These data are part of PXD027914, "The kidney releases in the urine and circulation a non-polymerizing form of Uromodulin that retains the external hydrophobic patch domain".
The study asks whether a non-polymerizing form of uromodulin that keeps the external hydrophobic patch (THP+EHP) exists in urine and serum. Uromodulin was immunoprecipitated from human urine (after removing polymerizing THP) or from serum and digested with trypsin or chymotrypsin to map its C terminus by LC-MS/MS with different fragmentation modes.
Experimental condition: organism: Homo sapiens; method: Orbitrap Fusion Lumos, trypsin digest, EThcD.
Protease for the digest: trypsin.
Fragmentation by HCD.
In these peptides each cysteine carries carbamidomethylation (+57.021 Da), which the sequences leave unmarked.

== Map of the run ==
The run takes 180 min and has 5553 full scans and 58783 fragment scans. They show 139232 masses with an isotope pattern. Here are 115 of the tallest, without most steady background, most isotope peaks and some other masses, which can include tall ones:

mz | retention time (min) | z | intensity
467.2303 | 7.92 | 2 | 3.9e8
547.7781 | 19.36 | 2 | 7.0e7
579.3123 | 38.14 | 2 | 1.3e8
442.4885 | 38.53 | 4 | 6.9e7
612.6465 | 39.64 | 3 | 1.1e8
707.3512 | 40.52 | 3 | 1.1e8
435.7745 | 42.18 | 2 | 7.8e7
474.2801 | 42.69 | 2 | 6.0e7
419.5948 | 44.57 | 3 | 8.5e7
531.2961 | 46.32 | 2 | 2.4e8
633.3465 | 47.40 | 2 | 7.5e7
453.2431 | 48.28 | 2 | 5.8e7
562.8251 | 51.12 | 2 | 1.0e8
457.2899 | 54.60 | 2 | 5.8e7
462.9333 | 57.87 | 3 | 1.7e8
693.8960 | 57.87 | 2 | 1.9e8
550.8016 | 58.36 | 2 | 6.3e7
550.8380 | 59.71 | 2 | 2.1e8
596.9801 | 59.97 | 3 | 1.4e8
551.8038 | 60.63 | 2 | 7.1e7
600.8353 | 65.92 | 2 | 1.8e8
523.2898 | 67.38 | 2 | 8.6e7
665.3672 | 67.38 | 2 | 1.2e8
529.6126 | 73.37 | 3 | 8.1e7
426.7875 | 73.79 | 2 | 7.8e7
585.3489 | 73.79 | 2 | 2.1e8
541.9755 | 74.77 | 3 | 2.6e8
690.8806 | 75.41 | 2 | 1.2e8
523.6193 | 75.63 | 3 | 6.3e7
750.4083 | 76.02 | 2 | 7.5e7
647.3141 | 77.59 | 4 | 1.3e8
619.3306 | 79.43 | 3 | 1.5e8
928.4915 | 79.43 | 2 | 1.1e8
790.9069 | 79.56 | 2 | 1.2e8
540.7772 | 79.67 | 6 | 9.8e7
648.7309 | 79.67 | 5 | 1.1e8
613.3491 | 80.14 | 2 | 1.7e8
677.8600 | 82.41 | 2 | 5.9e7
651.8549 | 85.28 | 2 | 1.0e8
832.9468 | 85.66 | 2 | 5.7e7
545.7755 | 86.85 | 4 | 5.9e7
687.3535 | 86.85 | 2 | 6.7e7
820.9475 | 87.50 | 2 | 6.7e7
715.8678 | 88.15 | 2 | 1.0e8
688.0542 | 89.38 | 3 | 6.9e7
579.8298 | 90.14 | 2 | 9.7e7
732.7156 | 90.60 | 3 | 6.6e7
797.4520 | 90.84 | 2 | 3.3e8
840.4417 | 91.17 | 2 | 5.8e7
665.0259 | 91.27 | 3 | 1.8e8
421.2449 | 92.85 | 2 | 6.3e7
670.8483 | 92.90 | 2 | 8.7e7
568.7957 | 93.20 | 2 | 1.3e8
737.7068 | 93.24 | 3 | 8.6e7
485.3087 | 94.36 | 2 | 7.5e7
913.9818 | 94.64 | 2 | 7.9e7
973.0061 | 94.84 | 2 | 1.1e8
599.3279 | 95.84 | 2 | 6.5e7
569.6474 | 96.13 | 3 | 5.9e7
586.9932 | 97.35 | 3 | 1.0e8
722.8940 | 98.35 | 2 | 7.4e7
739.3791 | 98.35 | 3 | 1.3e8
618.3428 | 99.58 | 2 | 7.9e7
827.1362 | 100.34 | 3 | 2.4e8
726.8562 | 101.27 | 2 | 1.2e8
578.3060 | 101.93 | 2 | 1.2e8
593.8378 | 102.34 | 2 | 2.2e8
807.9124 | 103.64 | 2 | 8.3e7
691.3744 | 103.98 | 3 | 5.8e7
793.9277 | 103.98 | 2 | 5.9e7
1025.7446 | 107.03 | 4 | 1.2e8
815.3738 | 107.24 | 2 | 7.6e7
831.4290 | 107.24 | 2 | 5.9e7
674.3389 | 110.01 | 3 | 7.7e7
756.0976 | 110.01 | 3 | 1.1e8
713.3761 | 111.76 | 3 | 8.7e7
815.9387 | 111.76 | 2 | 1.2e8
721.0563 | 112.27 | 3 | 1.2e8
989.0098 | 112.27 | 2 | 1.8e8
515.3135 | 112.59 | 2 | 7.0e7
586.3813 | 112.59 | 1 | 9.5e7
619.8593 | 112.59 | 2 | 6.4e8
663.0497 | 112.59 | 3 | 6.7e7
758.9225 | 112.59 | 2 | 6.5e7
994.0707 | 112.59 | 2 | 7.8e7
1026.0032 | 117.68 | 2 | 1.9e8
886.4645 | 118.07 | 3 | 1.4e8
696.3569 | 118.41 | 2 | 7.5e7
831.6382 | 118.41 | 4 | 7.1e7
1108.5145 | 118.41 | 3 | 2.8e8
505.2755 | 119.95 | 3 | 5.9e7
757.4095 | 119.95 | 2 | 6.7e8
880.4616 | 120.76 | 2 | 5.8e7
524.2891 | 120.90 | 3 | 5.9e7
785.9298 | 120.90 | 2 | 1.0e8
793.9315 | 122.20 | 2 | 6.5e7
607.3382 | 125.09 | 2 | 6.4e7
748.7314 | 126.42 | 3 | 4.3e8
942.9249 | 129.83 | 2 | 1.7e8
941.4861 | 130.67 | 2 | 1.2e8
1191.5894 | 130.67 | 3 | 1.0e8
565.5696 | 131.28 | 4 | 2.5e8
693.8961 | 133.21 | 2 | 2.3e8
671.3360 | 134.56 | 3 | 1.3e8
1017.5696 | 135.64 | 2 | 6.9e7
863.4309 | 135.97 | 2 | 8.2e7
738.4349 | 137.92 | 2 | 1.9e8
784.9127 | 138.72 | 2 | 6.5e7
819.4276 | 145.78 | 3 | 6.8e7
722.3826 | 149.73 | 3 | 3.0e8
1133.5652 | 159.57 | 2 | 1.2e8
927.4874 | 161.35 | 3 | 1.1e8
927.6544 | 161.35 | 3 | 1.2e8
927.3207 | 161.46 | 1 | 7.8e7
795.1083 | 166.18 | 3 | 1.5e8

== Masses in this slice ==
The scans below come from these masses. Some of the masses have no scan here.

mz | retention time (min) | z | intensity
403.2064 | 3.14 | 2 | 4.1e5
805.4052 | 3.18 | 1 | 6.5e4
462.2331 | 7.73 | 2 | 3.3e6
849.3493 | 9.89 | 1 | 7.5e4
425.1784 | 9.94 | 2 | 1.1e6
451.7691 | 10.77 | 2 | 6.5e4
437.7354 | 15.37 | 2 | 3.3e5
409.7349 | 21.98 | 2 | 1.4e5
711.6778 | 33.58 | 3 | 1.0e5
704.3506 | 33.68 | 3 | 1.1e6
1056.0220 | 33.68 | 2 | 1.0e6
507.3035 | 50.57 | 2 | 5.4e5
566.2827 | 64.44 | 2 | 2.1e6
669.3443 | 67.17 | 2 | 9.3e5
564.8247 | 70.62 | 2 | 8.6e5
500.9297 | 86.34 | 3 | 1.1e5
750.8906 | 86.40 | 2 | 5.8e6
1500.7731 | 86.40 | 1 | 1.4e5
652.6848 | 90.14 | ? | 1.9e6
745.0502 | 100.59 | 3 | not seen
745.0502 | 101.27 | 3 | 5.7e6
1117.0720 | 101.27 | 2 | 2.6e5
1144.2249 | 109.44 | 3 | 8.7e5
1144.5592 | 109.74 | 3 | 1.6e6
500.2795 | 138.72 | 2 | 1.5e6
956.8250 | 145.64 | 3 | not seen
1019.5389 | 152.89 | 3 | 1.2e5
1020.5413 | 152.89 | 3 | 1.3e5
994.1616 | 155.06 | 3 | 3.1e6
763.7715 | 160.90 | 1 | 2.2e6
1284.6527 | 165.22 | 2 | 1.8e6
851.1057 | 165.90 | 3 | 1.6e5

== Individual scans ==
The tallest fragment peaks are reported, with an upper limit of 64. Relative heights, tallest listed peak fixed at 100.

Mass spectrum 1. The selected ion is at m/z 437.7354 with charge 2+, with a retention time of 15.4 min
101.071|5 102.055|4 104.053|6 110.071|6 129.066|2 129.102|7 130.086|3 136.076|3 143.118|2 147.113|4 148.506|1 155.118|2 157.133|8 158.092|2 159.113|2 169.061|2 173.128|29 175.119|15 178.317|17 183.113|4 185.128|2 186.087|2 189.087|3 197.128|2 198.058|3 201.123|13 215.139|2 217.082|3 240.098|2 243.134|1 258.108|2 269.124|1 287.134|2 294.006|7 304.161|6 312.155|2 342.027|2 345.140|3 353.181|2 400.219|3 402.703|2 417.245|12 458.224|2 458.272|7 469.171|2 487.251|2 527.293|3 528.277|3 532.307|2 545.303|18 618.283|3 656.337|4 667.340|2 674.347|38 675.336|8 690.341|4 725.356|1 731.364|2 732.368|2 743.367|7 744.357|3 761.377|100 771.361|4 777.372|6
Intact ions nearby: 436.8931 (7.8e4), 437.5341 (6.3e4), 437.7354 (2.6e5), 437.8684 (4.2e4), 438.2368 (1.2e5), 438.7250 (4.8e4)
Top hit: ISEQLER, probability 95%
Explained peaks:
- y6, 761.377
- y5, 674.347
- a2, 173.128
- y4, 545.303
- y1, 175.119
- b2, 201.123
- y3, 417.245
- y6-H2O, 743.367
- y2, 304.161
- imm. Q, 101.071
- b2-H2O, 183.113
- y5-H2O, 656.337
- imm. E, 102.055
- y4-H2O, 527.293
- y4-NH3, 528.277
- internal SE-CO, 189.087
- internal SE, 217.082
- y3-NH3, 400.219
- y6-NH3, 744.357
- internal SEQ, 345.140
- y2-NH3, 287.134
- internal EQ-H2O, 240.098
- internal LE-CO, 215.139
- b3-H2O, 312.155
- y1-NH3, 158.092
- b4, 458.224
- internal EQ, 258.108
- internal LE, 243.134

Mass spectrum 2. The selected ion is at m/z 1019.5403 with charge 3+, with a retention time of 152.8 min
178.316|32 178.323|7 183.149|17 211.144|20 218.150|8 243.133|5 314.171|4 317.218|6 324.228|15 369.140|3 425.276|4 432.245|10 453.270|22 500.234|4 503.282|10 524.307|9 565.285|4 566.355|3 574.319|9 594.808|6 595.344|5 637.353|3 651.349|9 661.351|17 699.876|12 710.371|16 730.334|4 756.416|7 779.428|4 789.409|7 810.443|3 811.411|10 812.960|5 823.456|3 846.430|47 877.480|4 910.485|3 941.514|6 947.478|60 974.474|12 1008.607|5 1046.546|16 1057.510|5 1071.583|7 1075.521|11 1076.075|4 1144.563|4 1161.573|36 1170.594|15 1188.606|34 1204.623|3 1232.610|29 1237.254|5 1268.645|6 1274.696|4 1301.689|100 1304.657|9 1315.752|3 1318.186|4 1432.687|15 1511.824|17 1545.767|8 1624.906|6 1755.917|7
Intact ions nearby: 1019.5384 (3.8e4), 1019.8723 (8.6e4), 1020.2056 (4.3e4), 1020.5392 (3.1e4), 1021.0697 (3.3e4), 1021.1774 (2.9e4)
Top hit: MVAGTTHLYTLLPIIEAADVTGQSAADVAK, probability 99%
Explained peaks:
- b12, 1301.689
- y10, 947.478
- y9, 846.430
- y12, 1161.573
- b11, 1188.606
- y13, 1232.610
- internal PIIE, 453.270
- internal LP, 211.144
- b14, 1511.824
- y7, 661.351
- internal LP-CO, 183.149
- y11, 1046.546
- internal LLP, 324.228
- y15, 1432.687
- b11-H2O, 1170.594
- b9, 974.474
- b13++, 699.876
- b10, 1075.521
- y4, 432.245
- b8, 811.411
- y5, 503.282
- internal PIIEA, 524.307
- b12++, 651.349
- b26-NH3++, 1304.657
- y6, 574.319
- y2, 218.150
- y16, 1545.767
- b14++, 756.416
- y18, 1755.917
- y8, 789.409
- y3, 317.218
- b15, 1624.906
- b11++, 594.808
- b15++, 812.960
- internal IE, 243.133
- internal PIIEAA, 595.344
- b10-H2O, 1057.510
- b16++, 877.480
- internal TLLP, 425.276
- internal IEA, 314.171

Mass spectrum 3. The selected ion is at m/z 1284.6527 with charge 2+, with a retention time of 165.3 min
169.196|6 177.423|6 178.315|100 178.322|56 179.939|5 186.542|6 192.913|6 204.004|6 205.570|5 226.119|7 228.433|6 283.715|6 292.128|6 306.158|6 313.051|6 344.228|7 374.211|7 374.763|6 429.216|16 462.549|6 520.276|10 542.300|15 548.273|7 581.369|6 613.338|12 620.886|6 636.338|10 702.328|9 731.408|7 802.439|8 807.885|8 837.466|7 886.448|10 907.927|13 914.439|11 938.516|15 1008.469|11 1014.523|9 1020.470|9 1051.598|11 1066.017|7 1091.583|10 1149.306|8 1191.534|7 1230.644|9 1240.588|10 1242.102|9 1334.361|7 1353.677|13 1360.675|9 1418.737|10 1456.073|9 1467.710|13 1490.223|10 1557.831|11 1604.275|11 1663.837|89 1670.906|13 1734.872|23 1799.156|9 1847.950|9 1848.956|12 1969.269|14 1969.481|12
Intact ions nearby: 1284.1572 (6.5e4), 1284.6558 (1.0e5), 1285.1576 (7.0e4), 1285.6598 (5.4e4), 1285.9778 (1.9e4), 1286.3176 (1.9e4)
Top hit: GSFPALM[+15.9949]LAPVNFDALYAQELQR isolated at M+1, probability 90%
Explained peaks:
- y14, 1663.837
- y15, 1734.872
- internal PALM[+15.9949], 429.216
- internal PALM[+15.9949]L, 542.300
- y11, 1353.677
- y12, 1467.710
- y16 iso1, 1848.956
- internal PALM[+15.9949]LA, 613.338
- y9, 1091.583
- b9-H2O, 886.448
- b7-H2O, 702.328
- y16, 1847.950
- internal LM[+15.9949]L, 374.211
- b3, 292.128

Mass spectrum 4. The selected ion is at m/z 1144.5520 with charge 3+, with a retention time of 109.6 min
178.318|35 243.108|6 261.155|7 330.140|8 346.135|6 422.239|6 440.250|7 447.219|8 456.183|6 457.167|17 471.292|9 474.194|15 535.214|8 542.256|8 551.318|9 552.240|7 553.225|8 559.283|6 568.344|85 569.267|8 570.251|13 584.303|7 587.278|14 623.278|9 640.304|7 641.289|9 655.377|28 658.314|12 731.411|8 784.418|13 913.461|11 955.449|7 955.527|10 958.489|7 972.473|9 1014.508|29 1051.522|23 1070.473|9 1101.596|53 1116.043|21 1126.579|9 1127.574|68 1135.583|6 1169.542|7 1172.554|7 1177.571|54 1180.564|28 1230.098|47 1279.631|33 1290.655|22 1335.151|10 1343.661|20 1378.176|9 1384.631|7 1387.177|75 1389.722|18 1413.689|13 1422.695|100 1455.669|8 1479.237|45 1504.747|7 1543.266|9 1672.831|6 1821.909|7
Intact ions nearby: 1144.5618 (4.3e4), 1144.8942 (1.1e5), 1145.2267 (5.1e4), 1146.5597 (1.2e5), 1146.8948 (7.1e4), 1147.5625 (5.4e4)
Top hit: GSSNQLASQVVEEGERSPADVIYTEESPPLNK isolated at M+1, probability 90%
Explained peaks:
- y26++, 1422.695
- y5, 568.344
- y25++, 1387.177
- y10, 1177.571
- y22++, 1230.098
- y27++, 1479.237
- y23++, 1279.631
- y9, 1014.508
- y6, 655.377
- y21++, 1180.564
- y19++, 1051.522
- y11, 1290.655
- y20++, 1116.043
- y24++, 1343.661
- y12, 1389.722
- b5-NH3, 457.167
- b5, 474.194
- b6, 587.278
- y26-H2O++, 1413.689
- b6-NH3, 570.251
- y7, 784.418
- b7, 658.314
- y8, 913.461
- y24-NH3++, 1335.151
- y5-NH3, 551.318
- y28++, 1543.266
- y4, 471.292
- b7-NH3, 641.289
- b10, 972.473
- y25-H2O++, 1378.176
- b6-H2O, 569.267
- internal SNQ, 330.140
- y2, 261.155
- b10-NH3, 955.449
- y17++, 958.489
- b7-H2O, 640.304
- y13, 1504.747
- internal PPLN, 422.239
- y15, 1672.831
- b5-H2O, 456.183
- internal NQ, 243.108
- a6, 559.283
- b4, 346.135

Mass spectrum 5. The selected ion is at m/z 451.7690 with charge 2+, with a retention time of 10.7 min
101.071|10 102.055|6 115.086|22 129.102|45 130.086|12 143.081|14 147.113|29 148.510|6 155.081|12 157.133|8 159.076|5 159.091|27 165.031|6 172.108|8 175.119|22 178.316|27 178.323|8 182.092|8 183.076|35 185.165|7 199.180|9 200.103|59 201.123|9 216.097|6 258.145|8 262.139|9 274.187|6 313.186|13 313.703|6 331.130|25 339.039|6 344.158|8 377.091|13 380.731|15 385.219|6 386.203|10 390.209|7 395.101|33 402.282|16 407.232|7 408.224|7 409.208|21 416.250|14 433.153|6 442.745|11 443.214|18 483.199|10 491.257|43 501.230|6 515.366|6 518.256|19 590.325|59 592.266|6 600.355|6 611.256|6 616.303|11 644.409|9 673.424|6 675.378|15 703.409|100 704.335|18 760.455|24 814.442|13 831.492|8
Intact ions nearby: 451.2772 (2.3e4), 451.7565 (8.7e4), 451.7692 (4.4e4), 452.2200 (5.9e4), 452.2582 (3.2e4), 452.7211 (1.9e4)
Top hit: AASDKLGIK, probability 65%
Explained peaks:
- y1-H2O, 129.102
- y1, 147.113
- y7, 760.455
- a2, 115.086
- y7++, 380.731
- b2, 143.081
- y8++, 416.250
- y1-NH3, 130.086
- y8, 831.492
- y6, 673.424

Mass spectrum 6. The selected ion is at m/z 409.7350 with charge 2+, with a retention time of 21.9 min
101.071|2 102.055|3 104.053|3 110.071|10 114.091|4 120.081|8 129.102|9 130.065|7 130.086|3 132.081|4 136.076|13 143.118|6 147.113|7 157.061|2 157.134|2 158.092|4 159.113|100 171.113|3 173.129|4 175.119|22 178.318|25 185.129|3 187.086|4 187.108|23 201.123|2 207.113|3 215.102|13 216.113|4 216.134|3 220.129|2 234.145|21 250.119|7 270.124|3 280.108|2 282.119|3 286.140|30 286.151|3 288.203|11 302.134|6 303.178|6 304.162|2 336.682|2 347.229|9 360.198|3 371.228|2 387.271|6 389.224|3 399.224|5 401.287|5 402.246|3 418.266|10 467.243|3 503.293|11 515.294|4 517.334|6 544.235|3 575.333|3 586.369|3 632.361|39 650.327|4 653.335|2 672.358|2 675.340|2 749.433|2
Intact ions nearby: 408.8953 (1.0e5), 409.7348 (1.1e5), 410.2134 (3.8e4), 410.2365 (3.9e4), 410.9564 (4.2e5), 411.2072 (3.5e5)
Top hit: SVDVAISK, probability 99%
Explained peaks:
- a2, 159.113
- y6, 632.361
- internal DVA, 286.140
- b2, 187.108
- y2, 234.145
- internal VD, 215.102
- y4, 418.266
- y3, 347.229
- y1-H2O, 129.102
- y1, 147.113
- y5, 517.334
- internal VA-CO, 143.118
- b3, 302.134
- internal DVAI, 399.224
- internal AI, 185.129
- y2-H2O, 216.134
- y1-NH3, 130.086
- internal VA, 171.113
- internal VAIS, 371.228
- internal AI-CO, 157.134
- y4-NH3++, 201.123
- b7, 672.358

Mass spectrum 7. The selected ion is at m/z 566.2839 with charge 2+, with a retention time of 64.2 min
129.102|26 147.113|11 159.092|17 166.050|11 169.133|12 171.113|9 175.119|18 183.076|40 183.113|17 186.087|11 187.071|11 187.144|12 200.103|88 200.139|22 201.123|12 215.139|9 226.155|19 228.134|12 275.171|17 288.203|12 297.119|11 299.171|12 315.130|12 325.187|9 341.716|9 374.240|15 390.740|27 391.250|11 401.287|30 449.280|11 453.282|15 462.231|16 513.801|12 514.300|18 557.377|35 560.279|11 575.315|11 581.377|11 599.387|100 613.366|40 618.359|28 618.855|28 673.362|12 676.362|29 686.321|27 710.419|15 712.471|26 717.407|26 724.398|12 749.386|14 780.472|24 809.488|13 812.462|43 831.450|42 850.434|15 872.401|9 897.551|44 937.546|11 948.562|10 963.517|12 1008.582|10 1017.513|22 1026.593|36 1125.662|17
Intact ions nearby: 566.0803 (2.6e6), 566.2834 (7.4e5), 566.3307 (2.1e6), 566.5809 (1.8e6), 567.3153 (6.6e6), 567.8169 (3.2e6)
Top hit: [+43.0058]-AGENCGVLLR, probability 35%
Explained peaks:
- y7, 831.450
- y5, 557.377
- y3, 401.287
- y6, 717.407
- y9, 1017.513
- y1, 175.119
- y2, 288.203

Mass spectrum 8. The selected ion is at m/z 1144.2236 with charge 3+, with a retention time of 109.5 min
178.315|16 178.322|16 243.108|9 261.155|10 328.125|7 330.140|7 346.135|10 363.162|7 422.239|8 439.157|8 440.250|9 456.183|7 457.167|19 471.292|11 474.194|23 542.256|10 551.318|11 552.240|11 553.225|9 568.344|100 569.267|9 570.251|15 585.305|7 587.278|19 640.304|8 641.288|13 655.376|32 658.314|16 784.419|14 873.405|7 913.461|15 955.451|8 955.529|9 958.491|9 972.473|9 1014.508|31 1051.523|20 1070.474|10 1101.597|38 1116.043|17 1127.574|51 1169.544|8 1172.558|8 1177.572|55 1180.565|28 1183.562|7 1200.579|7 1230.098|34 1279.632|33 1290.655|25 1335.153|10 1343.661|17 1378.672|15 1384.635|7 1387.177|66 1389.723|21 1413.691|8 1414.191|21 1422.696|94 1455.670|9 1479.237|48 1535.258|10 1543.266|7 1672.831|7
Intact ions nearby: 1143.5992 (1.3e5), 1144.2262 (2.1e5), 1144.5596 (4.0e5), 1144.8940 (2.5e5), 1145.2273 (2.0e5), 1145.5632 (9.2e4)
Top hit: GSSNQLASQVVEEGERSPADVIYTEESPPLNK, probability 99%
Explained peaks:
- y5, 568.344
- y26++, 1422.696
- y25++, 1387.177
- y10, 1177.572
- y27++, 1479.237
- y22++, 1230.098
- y23++, 1279.632
- y6, 655.376
- y9, 1014.508
- y21++, 1180.565
- y11, 1290.655
- b5, 474.194
- y26-NH3++, 1414.191
- y12, 1389.723
- y19++, 1051.523
- b5-NH3, 457.167
- b6, 587.278
- y24++, 1343.661
- y20++, 1116.043
- b7, 658.314
- y25-NH3++, 1378.672
- y8, 913.461
- b6-NH3, 570.251
- y7, 784.419
- b7-NH3, 641.288
- y5-NH3, 551.318
- y4, 471.292
- y2, 261.155
- b4, 346.135
- y24-NH3++, 1335.153
- b10, 972.473
- b6-H2O, 569.267
- y17++, 958.491
- internal NQ, 243.108
- y26-H2O++, 1413.691
- b7-H2O, 640.304
- b10-NH3, 955.451
- internal PPLN, 422.239
- internal SNQ, 330.140
- b9, 873.405
- b5-H2O, 456.183
- b12-NH3, 1183.562
- b4-H2O, 328.125
- y15, 1672.831
- y28++, 1543.266
- b12, 1200.579

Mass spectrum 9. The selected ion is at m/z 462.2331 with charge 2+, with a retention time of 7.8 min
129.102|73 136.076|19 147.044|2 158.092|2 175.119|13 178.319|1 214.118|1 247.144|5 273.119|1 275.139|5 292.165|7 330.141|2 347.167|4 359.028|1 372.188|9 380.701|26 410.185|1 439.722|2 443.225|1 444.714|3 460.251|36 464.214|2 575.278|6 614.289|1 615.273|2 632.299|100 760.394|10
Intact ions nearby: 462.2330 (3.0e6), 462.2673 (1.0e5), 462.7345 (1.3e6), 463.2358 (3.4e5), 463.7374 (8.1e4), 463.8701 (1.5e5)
Top hit: YKGDLGDR, probability 50% or YKGDIGDR, probability 50%
These differ only by I and L, which have the same mass.
Explained peaks, assuming the first:
- y6, 632.299
- y4, 460.251
- y7++, 380.701
- imm. Y, 136.076
- y1, 175.119
- y7, 760.394
- y7-NH3++, 372.188
- b2, 292.165
- y5, 575.278
- b2-NH3, 275.139
- y3, 347.167
- y6-NH3, 615.273
- y3-NH3, 330.141
- y1-NH3, 158.092
- b4, 464.214
- y4-NH3, 443.225
- y6-H2O, 614.289
- y2-NH3, 273.119

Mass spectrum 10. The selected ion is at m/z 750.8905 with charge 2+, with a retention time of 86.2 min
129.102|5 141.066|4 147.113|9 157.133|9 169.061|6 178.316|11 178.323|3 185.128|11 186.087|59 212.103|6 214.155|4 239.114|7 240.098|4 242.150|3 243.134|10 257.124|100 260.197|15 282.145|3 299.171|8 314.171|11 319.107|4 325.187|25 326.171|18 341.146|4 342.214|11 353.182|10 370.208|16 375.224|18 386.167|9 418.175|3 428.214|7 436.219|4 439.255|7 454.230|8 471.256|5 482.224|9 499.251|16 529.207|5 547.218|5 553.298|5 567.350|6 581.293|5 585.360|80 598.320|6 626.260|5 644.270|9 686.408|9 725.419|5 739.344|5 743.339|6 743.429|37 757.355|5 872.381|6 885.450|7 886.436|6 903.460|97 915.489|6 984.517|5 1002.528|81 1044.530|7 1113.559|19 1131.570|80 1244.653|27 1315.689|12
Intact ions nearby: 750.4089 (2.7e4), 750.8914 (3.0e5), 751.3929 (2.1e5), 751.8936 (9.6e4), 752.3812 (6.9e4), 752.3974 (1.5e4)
Top hit: ANALEVCGTPIDLK, probability 99%
Explained peaks:
- b3, 257.124
- y8, 903.460
- y9, 1002.528
- y10, 1131.570
- y5, 585.360
- b2, 186.087
- y7, 743.429
- y11, 1244.653
- y10-H2O, 1113.559
- y3, 375.224
- internal PID, 326.171
- b5, 499.251
- b4, 370.208
- y2, 260.197
- y12, 1315.689
- internal ALE, 314.171
- internal AL, 185.128
- a4, 342.214
- internal LE, 243.134
- b4-NH3, 353.182
- y6, 686.408
- b5-NH3, 482.224
- y1, 147.113
- internal AL-CO, 157.133
- internal NAL, 299.171
- internal NALE, 428.214
- y8-H2O, 885.450
- internal PIDL, 439.255
- b3-H2O, 239.114
- b6, 598.320
- b2-NH3, 169.061
- y8-NH3, 886.436
- y5-H2O, 567.350
- y9-H2O, 984.517
- a5, 471.256
- b6-NH3, 581.293
- y7-H2O, 725.419
- y1-H2O, 129.102
- internal CGT, 319.107
- b3-NH3, 240.098
- internal VCGT, 418.175

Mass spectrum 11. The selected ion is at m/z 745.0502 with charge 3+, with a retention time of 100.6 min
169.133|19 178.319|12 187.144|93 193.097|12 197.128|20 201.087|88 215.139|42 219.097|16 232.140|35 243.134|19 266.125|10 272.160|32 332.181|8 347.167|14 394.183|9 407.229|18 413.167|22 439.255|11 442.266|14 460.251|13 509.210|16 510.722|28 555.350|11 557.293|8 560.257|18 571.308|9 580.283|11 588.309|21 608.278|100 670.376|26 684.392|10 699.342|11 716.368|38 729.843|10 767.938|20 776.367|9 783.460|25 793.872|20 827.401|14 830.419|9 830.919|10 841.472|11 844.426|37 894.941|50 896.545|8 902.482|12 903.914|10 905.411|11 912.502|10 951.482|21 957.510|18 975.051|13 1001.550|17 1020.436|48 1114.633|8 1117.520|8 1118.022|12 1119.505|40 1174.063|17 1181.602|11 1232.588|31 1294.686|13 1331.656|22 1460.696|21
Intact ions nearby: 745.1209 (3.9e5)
Top hit: AGHQDVPAEDVIVEKAEIIEA, probability 99%
Explained peaks:
- b6, 608.278
- y2-H2O, 201.087
- b17++, 894.941
- b10, 1020.436
- b11, 1119.505
- b12, 1232.588
- b10++, 510.722
- internal PAED, 413.167
- b13, 1331.656
- b18++, 951.482
- b14, 1460.696
- internal VP, 197.128
- internal VP-CO, 169.133
- internal EI, 243.134
- b11++, 560.257
- y9, 1001.550
- b5, 509.210
- y2, 219.097
- internal KAEI, 442.266
- y8, 902.482
- b9, 905.411
- a6, 580.283
- b16++ iso1, 830.919
- b3, 266.125
- b4, 394.183
- b8, 776.367
- b16++, 830.419
- y3, 332.181
- y10, 1114.633
Looks chimeric with: TLGYPVLEVSAHHGNGMEQLQQQLDGR (4+), giving b2 215.139, y2 232.140, b3 272.160, y3 347.167, y4 460.251, y5 588.309, y6 716.368, y7 844.426, y8 957.510

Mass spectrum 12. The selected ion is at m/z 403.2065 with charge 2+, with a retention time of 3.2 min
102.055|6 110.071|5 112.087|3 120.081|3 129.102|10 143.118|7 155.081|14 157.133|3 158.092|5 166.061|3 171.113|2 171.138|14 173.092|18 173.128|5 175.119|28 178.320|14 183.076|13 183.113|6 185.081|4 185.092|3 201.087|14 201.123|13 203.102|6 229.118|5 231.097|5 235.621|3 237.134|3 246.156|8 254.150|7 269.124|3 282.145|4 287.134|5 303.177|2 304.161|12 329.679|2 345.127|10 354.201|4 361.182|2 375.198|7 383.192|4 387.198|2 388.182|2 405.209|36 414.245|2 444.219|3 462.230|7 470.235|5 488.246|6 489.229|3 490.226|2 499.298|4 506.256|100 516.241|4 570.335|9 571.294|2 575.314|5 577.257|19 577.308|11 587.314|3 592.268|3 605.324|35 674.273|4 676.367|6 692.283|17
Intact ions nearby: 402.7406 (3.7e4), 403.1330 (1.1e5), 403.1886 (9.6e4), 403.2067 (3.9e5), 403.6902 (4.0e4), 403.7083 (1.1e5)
Top hit: EAVTTER, probability 99%
Explained peaks:
- y4, 506.256
- y3, 405.209
- y5, 605.324
- y1, 175.119
- a2, 173.092
- b2, 201.087
- b2-H2O, 183.076
- internal VT, 201.123
- y2, 304.161
- internal AV-CO, 143.118
- a1, 102.055
- y4-H2O, 488.246
- internal TT, 203.102
- y6, 676.367
- internal VT-H2O, 183.113
- internal VT-CO, 173.128
- y1-NH3, 158.092
- internal TE, 231.097
- y2-NH3, 287.134
- b4-H2O, 383.192
- b3-H2O, 282.145
- y4-NH3, 489.229
- internal TT-H2O, 185.092
- y5-H2O, 587.314
- imm. R-NH3, 112.087
- y3-NH3, 388.182
- y6-H2O++, 329.679
- y3-H2O, 387.198
- internal AV, 171.113

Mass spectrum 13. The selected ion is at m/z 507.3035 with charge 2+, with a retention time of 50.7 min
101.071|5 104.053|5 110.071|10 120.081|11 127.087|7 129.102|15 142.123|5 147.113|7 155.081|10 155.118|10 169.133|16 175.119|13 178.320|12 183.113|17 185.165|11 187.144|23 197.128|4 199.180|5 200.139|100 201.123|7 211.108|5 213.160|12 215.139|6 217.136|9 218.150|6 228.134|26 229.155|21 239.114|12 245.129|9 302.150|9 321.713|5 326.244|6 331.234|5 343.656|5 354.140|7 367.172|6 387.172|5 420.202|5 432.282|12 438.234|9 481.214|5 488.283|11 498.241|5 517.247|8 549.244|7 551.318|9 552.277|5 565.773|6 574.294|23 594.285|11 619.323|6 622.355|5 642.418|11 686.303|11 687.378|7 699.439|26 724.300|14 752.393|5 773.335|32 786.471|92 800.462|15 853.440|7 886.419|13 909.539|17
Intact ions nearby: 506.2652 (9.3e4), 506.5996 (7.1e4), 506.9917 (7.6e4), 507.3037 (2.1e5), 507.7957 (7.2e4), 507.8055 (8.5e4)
Top hit: NLSGPITIAK, probability 99%
Explained peaks:
- a2, 200.139
- y8, 786.471
- b2, 228.134
- y7, 699.439
- y1-H2O, 129.102
- y4, 432.282
- y6, 642.418
- y2-NH3, 201.123
- y1, 147.113
- y2, 218.150
- b2-NH3, 211.108
- y3, 331.234
- y6++, 321.713
Looks chimeric with: THQNQDLGPFISHEMNR (4+), giving y1 175.119, b2 239.114, b3 367.172, y3 420.202, b4 481.214, y4 549.244, y5 686.303, b6 724.300, y6 773.335, y7 886.419

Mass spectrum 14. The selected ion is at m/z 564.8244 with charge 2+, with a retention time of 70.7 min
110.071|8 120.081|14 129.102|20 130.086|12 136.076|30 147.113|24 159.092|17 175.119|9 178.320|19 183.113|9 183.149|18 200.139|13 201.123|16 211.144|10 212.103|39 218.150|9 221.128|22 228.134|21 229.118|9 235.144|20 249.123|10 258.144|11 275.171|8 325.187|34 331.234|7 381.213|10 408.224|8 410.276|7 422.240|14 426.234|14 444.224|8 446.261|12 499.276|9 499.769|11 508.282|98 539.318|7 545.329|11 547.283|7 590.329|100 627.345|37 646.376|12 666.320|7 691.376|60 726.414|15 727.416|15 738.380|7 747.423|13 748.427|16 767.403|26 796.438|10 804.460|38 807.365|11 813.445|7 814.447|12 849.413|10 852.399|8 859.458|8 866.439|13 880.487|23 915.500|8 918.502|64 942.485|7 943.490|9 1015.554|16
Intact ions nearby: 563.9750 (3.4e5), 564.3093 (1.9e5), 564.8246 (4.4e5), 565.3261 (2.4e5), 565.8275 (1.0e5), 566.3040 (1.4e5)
Top hit: LPNLTPAFQK, probability 99%
Explained peaks:
- y5, 590.329
- y9++, 508.282
- y8, 918.502
- y6, 691.376
- internal PN, 212.103
- y7, 804.460
- b3, 325.187
- y1, 147.113
- internal NL, 228.134
- y1-H2O, 129.102
- a2, 183.149
- y9, 1015.554
- y3, 422.240
- internal PNLT, 426.234
- imm. F, 120.081
- internal NL-CO, 200.139
- y1-NH3, 130.086
- y9-NH3++, 499.769
- y2-NH3, 258.144
- b2, 211.144
- y9-H2O++, 499.276
- internal PAFQ, 444.224
- y2, 275.171
- b5, 539.318

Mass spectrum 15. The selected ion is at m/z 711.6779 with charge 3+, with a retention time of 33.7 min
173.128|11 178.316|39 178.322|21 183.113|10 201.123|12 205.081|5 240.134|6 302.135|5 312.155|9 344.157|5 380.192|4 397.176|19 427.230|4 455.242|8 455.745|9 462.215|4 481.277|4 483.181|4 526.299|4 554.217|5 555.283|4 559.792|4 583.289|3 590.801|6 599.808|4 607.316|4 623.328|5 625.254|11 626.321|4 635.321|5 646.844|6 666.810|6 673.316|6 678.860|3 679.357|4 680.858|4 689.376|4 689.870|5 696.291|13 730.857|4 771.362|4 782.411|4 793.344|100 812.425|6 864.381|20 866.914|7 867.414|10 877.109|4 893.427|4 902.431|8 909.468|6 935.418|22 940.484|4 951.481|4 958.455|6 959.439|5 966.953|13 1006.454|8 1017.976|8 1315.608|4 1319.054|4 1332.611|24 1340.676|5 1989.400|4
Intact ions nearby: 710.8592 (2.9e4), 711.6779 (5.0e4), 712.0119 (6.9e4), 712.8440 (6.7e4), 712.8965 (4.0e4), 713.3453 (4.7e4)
Top hit: VTEASNAKPAGTAAAPAAAAGQGE, carrying a sodium ion in place of a proton (+21.982 Da) at an undetermined site, probability 90%
Explained peaks:
- y9, 793.344
- y16, 1332.611
- y11, 935.418
- y10, 864.381
- y22++, 966.953
- y8, 696.291
- b2, 201.123
- y7, 625.254
- a2, 173.128
- y20++ iso1, 867.414
- b2-H2O, 183.113
- b3-H2O, 312.155
- y12, 1006.454
- y21++, 902.431
- y20++, 866.914
- b7, 673.316
- internal AAP, 240.134
- b13-H2O++, 590.801
- internal ASNA, 344.157
- b15, 1340.676
- b14++, 635.321
- internal TEA, 302.135
- y6, 554.217
- y21-H2O++, 893.427
- y5, 483.181
- b12-H2O++, 555.283
- y17++, 730.857
- b14-H2O++, 626.321
- b10-H2O, 951.481
- b13++, 599.808

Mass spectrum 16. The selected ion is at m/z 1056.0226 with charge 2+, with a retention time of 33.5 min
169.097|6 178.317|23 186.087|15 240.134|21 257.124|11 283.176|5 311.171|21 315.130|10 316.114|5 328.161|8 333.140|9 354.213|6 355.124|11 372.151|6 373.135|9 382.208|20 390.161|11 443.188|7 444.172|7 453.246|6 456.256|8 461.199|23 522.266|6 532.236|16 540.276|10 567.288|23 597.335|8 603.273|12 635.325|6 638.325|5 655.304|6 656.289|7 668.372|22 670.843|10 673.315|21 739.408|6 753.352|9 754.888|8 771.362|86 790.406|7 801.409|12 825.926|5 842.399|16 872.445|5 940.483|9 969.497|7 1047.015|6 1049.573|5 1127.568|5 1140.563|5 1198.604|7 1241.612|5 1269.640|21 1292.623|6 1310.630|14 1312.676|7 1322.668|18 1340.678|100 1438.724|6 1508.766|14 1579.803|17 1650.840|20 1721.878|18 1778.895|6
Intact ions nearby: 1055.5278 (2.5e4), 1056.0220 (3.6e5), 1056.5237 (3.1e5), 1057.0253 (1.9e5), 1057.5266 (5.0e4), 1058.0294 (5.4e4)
Against scan 15, the neutral mass is about 21.98 Da lighter. Shared peaks include scan 15's b7, b14++ and b15. Moved by the same mass: that scan's y5 to 461.199, y6 to 532.236, y7 to 603.273, y9 to 771.362, y10 to 842.399.
Top hit: VTEASNAKPAGTAAAPAAAAGQGE, probability 99%
Explained peaks:
- b15, 1340.678
- y9, 771.362
- y5, 461.199
- internal AAP, 240.134
- b14, 1269.640
- internal AAAP, 311.171
- b7, 673.315
- internal PAAAA, 382.208
- b19, 1650.840
- b20, 1721.878
- b15-H2O, 1322.668
- b18, 1579.803
- y6, 532.236
- y10, 842.399
- internal NA, 186.087
- b17, 1508.766
- y16, 1310.630
- y7, 603.273
- b8, 801.409
- y4, 390.161
- internal AGQ, 257.124
- y3-H2O, 315.130
- b15++, 670.843
- y4-NH3, 373.135
- y3, 333.140
- y9-H2O, 753.352
- b17++, 754.888
- internal AAGQ, 328.161
- a15, 1312.676
- y5-NH3, 444.172
- b7-NH3, 656.289
- b10, 969.497
- b18++, 790.406
- y5-H2O, 443.188
- b13, 1198.604
- y17, 1438.724
- internal PA, 169.097
- b21, 1778.895
- internal KPAG, 354.213
- precursor-H2O++, 1047.015
- y4-H2O, 372.151
- b7-H2O, 655.304
- b14++, 635.325
- y16-H2O, 1292.623
- y3-NH3, 316.114
- b19++, 825.926
- b12, 1127.568

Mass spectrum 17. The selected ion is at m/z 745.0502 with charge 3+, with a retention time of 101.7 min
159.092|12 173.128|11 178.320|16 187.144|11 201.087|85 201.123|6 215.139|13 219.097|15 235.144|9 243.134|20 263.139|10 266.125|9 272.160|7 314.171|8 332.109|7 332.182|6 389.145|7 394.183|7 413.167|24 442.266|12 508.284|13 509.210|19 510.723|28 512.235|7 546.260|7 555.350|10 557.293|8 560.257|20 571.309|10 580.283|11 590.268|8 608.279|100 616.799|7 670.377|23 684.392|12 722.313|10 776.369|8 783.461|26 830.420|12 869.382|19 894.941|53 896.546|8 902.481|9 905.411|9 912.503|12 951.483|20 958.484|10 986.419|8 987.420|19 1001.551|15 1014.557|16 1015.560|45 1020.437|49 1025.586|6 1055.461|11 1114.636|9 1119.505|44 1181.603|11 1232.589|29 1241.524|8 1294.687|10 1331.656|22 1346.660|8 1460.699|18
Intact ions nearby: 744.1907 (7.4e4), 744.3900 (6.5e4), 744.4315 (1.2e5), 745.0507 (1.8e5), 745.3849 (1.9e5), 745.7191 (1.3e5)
Same precursor as scan 11. Shared peaks include scan 11's b16++, b17++, b18++, y2, y3, y8, y9 and y10.
Top hit: AGHQDVPAEDVIVEKAEIIEA, probability 99%
Explained peaks:
- b6, 608.279
- y2-H2O, 201.087
- b17++, 894.941
- b10, 1020.437
- b11, 1119.505
- b12, 1232.589
- b10++, 510.723
- internal PAED, 413.167
- b13, 1331.656
- internal EI, 243.134
- b18++, 951.483
- b11++, 560.257
- b5, 509.210
- b14, 1460.699
- y2, 219.097
- y9, 1001.551
- internal EI-CO, 215.139
- b16++, 830.420
- internal KAEI, 442.266
- a6, 580.283
- b3, 266.125
- y8, 902.481
- b9, 905.411
- y10, 1114.636
- b8, 776.369
- b6-H2O, 590.268
- y3-H2O, 314.171
- internal PAEDV, 512.235
- b4, 394.183
- b12++, 616.799
- y3, 332.182

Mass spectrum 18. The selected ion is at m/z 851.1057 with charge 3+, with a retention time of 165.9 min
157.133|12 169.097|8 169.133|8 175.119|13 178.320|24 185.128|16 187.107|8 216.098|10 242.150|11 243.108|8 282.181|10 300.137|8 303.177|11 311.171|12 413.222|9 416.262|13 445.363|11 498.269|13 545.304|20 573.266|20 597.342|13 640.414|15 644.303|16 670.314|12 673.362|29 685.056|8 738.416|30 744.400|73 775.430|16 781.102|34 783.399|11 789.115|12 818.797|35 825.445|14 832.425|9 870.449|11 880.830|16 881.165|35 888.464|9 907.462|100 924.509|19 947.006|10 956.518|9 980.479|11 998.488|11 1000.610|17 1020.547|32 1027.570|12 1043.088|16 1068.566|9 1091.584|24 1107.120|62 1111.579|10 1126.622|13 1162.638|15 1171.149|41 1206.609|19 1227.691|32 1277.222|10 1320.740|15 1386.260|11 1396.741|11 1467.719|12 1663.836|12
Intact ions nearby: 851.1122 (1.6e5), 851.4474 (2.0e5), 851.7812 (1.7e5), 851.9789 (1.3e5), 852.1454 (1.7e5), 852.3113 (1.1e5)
Top hit: GSFPALMLAPVNFDALYAQELQR, probability 99%
Explained peaks:
- y7, 907.462
- y6, 744.400
- y8, 1020.547
- y5, 673.362
- y9, 1091.584
- y4, 545.304
- internal PVNFD, 573.266
- y10, 1206.609
- internal PVNFDA, 644.303
- internal PALMLA, 597.342
- y3, 416.262
- y1, 175.119
- internal PVN, 311.171
- y14, 1663.836
- y12, 1467.719
- y2, 303.177
- b9-H2O, 870.449
- internal PAL, 282.181
- b9, 888.464
- y14++, 832.425
- internal PALM, 413.222

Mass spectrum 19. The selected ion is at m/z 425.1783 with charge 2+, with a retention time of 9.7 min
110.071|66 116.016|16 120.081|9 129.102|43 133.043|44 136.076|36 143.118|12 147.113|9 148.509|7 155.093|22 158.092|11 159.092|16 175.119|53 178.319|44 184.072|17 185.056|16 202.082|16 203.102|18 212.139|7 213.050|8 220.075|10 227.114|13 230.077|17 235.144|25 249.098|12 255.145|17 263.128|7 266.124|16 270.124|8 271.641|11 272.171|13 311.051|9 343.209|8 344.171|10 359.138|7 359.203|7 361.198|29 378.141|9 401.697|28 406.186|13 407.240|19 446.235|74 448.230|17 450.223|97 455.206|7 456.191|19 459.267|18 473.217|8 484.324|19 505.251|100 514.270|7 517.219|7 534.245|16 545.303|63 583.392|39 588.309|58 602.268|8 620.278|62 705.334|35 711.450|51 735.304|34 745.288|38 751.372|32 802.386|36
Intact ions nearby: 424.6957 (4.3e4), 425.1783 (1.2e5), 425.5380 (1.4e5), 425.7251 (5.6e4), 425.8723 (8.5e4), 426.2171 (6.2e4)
Top hit: NDDGSWR, probability 99%
Explained peaks:
- y4, 505.251
- y5, 620.278
- y1, 175.119
- y6, 735.304
- y2, 361.198
- b2, 230.077
- y3, 448.230
- imm. W, 159.092
- a2, 202.082
- y1-NH3, 158.092
- y2-NH3, 344.171
- b2-NH3, 213.050
- y5-H2O, 602.268

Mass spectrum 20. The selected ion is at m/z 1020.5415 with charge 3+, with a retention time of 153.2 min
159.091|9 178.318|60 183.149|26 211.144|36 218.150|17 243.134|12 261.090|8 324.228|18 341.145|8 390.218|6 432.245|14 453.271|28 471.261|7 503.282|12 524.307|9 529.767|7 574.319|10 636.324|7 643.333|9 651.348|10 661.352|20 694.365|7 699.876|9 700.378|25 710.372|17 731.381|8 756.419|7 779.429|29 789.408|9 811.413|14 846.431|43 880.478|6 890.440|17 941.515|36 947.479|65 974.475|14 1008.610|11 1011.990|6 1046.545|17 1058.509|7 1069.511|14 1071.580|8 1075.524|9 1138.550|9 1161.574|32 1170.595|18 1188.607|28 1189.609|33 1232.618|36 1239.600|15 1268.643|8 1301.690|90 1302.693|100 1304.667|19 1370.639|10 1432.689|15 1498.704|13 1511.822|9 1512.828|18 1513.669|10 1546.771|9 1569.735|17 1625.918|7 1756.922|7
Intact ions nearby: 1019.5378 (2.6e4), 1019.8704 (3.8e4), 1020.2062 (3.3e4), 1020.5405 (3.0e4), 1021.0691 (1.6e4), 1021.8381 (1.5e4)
Top hit: MVAGTTHLYTLLPIIEAADVTGQSAADVAK isolated at M+3, probability 99%
Explained peaks:
- b12 iso1, 1302.693
- b12, 1301.690
- y10, 947.479
- y9, 846.431
- internal LP, 211.144
- y13, 1232.618
- b11 iso1, 1189.609
- y12, 1161.574
- b11, 1188.607
- internal PIIE, 453.271
- internal LP-CO, 183.149
- b13++ iso1, 700.378
- y7, 661.352
- b26-NH3++, 1304.667
- b14 iso1, 1512.828
- internal LLP, 324.228
- b11-H2O, 1170.595
- y2, 218.150
- y11, 1046.545
- y15, 1432.689
- y4, 432.245
- b9, 974.475
- b8, 811.413
- y5, 503.282
- internal IE, 243.134
- b12++, 651.348
- y6, 574.319
- b10, 1075.524
- b14, 1511.822
- b13++, 699.876
- internal PIIEA, 524.307
- y8, 789.408
- b14++, 756.419

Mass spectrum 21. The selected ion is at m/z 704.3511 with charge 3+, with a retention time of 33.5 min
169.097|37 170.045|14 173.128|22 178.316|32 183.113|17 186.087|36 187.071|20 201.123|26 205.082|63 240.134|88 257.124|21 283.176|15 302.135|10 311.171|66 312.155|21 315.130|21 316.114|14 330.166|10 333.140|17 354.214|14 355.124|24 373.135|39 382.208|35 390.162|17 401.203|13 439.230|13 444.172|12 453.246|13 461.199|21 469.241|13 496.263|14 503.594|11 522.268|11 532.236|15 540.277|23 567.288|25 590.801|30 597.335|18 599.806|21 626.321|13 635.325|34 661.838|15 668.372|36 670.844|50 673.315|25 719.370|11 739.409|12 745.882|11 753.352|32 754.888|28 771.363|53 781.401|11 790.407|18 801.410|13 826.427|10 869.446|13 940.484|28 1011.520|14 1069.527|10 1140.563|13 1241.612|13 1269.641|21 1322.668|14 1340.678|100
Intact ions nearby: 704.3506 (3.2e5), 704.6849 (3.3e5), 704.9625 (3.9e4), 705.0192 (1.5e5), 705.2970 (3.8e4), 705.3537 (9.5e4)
The same neutral mass as scan 16, in a different charge state and at about the same time. Shared peaks include that scan's b15++, b17++, b18++, y3, y4, y5, y6 and y9.
Top hit: VTEASNAKPAGTAAAPAAAAGQGE, probability 99%
Explained peaks:
- b15, 1340.678
- internal AAP, 240.134
- internal AAAP, 311.171
- y2, 205.082
- y9, 771.363
- b15++, 670.844
- y4-NH3, 373.135
- internal PA, 169.097
- internal NA, 186.087
- internal PAAAA, 382.208
- b14++, 635.325
- y9-H2O, 753.352
- b13-H2O++, 590.801
- b17++, 754.888
- b2, 201.123
- b7, 673.315
- a2, 173.128
- y5, 461.199
- internal AGQ, 257.124
- b14, 1269.641
- b13++, 599.806
- y3-H2O, 315.130
- b3-H2O, 312.155
- y2-H2O, 187.071
- b18++, 790.407
- y4, 390.162
- b2-H2O, 183.113
- y3, 333.140
- y6, 532.236
- b15-H2O++, 661.838
- internal KPAG, 354.214
- b15-H2O, 1322.668
- y3-NH3, 316.114
- b8, 801.410
- internal PAGTAA, 469.241
- internal PAAAAG, 439.230
- b14-H2O++, 626.321
- b4, 401.203
- y5-NH3, 444.172
- b16++, 719.370
- b18-H2O++, 781.401
- b17-H2O++, 745.882
- internal TEA, 302.135
- b3, 330.166

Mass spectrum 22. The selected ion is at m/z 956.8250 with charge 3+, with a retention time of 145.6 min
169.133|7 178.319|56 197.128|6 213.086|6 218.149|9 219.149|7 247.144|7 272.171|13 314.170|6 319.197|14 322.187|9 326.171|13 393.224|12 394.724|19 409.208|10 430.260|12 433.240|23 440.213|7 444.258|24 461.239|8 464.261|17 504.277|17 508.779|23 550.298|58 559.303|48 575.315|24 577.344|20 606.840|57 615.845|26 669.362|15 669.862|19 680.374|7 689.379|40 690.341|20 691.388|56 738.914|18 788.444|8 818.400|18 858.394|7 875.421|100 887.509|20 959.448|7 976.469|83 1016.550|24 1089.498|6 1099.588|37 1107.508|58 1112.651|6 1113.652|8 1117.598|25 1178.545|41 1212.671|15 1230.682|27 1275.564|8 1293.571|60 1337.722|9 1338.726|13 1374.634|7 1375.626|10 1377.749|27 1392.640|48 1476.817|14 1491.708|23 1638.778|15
Top hit: ALHAAINPVETLFVVDAMTGQDAANTAK, probability 99%
Explained peaks:
- y9, 875.421
- y10, 976.469
- y13, 1293.571
- b11-H2O++, 550.298
- y11, 1107.508
- b12-H2O++, 606.840
- b7, 691.388
- y14, 1392.640
- b11++, 559.303
- y12, 1178.545
- b13++, 689.379
- b11-H2O, 1099.588
- b12, 1230.682
- b13, 1377.749
- b12++, 615.845
- b11, 1117.598
- b10, 1016.550
- b9++, 444.258
- y6, 575.315
- y15, 1491.708
- b10++, 508.779
- y4, 433.240
- b9, 887.509
- y7, 690.341
- b6, 577.344
- b8++, 394.724
- y8, 818.400
- b14++, 738.914
- b5, 464.261
- y5, 504.277
- b12-H2O, 1212.671
- y16, 1638.778
- y3, 319.197
- b14, 1476.817
- internal PVE, 326.171
- b4, 393.224
- y14-NH3, 1375.626
- y2, 218.149
- b3, 322.187
- y13-H2O, 1275.564
- b8, 788.444
- internal FVVD, 461.239
- y9-NH3, 858.394
- internal FV, 247.144
- y14-H2O, 1374.634
- internal FV-CO, 219.149
- b13-H2O++, 680.374
- internal PV-CO, 169.133
- y10-NH3, 959.448
- internal NPVE, 440.213
- internal VVD, 314.170
- y11-H2O, 1089.498
- internal PV, 197.128

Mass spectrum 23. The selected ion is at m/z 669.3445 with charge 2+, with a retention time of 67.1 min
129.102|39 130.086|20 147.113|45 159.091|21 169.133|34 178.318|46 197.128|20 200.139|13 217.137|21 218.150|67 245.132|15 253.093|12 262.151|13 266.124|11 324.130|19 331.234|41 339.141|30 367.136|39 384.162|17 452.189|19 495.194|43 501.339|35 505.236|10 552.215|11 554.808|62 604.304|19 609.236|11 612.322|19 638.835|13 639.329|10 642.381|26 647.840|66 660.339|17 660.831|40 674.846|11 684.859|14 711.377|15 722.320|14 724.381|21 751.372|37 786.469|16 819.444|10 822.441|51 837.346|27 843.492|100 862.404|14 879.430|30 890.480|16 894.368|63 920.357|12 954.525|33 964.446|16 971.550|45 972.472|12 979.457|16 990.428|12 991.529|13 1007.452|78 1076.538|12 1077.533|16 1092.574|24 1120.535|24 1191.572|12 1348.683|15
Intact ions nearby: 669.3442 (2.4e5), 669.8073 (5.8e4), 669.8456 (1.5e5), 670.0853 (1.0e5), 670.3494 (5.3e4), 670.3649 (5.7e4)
Top hit: [+43.0058]-ADHQGGLDGILAK, probability 85%
Explained peaks:
- y9, 843.492
- b10, 1007.452
- y2, 218.150
- b9, 894.368
- y11++, 554.808
- y1, 147.113
- y10, 971.550
- b4, 495.194
- y3, 331.234
- precursor-NH3++, 660.831
- y1-H2O, 129.102
- b3, 367.136
- y5, 501.339
- y10-NH3, 954.525
- a3, 339.141
- b8, 837.346
- b11, 1120.535
- y1-NH3, 130.086
- y12++, 612.322
- precursor-H2O++, 660.339
- a10, 979.457
- y8, 786.469
- b7, 722.320
- y2-H2O, 200.139
- b10-NH3, 990.428
- internal DH, 253.093
- b12, 1191.572
- b5, 552.215
- b6, 609.236
- internal HQ, 266.124

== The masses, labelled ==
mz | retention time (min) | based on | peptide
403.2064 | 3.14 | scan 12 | EAVTTER
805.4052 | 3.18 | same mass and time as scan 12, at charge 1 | EAVTTER
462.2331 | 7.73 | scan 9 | YKGDLGDR (I or L uncertain)
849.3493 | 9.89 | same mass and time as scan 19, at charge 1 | NDDGSWR
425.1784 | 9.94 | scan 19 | NDDGSWR
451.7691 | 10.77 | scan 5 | AASDKLGIK (uncertain)
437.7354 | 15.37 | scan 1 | ISEQLER
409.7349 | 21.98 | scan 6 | SVDVAISK
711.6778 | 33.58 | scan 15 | VTEASNAKPAGTAAAPAAAAGQGE with a sodium ion in place of a proton (+21.982 Da); the site is not settled
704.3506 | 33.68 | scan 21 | VTEASNAKPAGTAAAPAAAAGQGE
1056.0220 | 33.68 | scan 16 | VTEASNAKPAGTAAAPAAAAGQGE
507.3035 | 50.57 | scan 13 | NLSGPITIAK
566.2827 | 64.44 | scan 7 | [+43.0058]-AGENCGVLLR (only a guess)
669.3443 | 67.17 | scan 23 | [+43.0058]-ADHQGGLDGILAK
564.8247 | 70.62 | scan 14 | LPNLTPAFQK
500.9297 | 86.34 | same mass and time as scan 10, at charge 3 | ANALEVCGTPIDLK
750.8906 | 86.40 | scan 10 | ANALEVCGTPIDLK
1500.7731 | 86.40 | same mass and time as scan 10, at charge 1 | ANALEVCGTPIDLK
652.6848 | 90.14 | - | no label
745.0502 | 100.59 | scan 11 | AGHQDVPAEDVIVEKAEIIEA
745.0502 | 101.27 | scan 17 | AGHQDVPAEDVIVEKAEIIEA
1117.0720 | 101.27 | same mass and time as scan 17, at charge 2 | AGHQDVPAEDVIVEKAEIIEA
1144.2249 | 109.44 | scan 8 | GSSNQLASQVVEEGERSPADVIYTEESPPLNK
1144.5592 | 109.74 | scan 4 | GSSNQLASQVVEEGERSPADVIYTEESPPLNK isolated at M+1
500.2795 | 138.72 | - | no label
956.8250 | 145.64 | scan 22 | ALHAAINPVETLFVVDAMTGQDAANTAK
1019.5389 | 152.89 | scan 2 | MVAGTTHLYTLLPIIEAADVTGQSAADVAK
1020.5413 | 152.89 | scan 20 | MVAGTTHLYTLLPIIEAADVTGQSAADVAK isolated at M+3
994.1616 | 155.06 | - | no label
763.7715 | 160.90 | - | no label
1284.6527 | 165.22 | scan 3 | GSFPALM[+15.9949]LAPVNFDALYAQELQR isolated at M+1
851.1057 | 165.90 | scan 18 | GSFPALMLAPVNFDALYAQELQR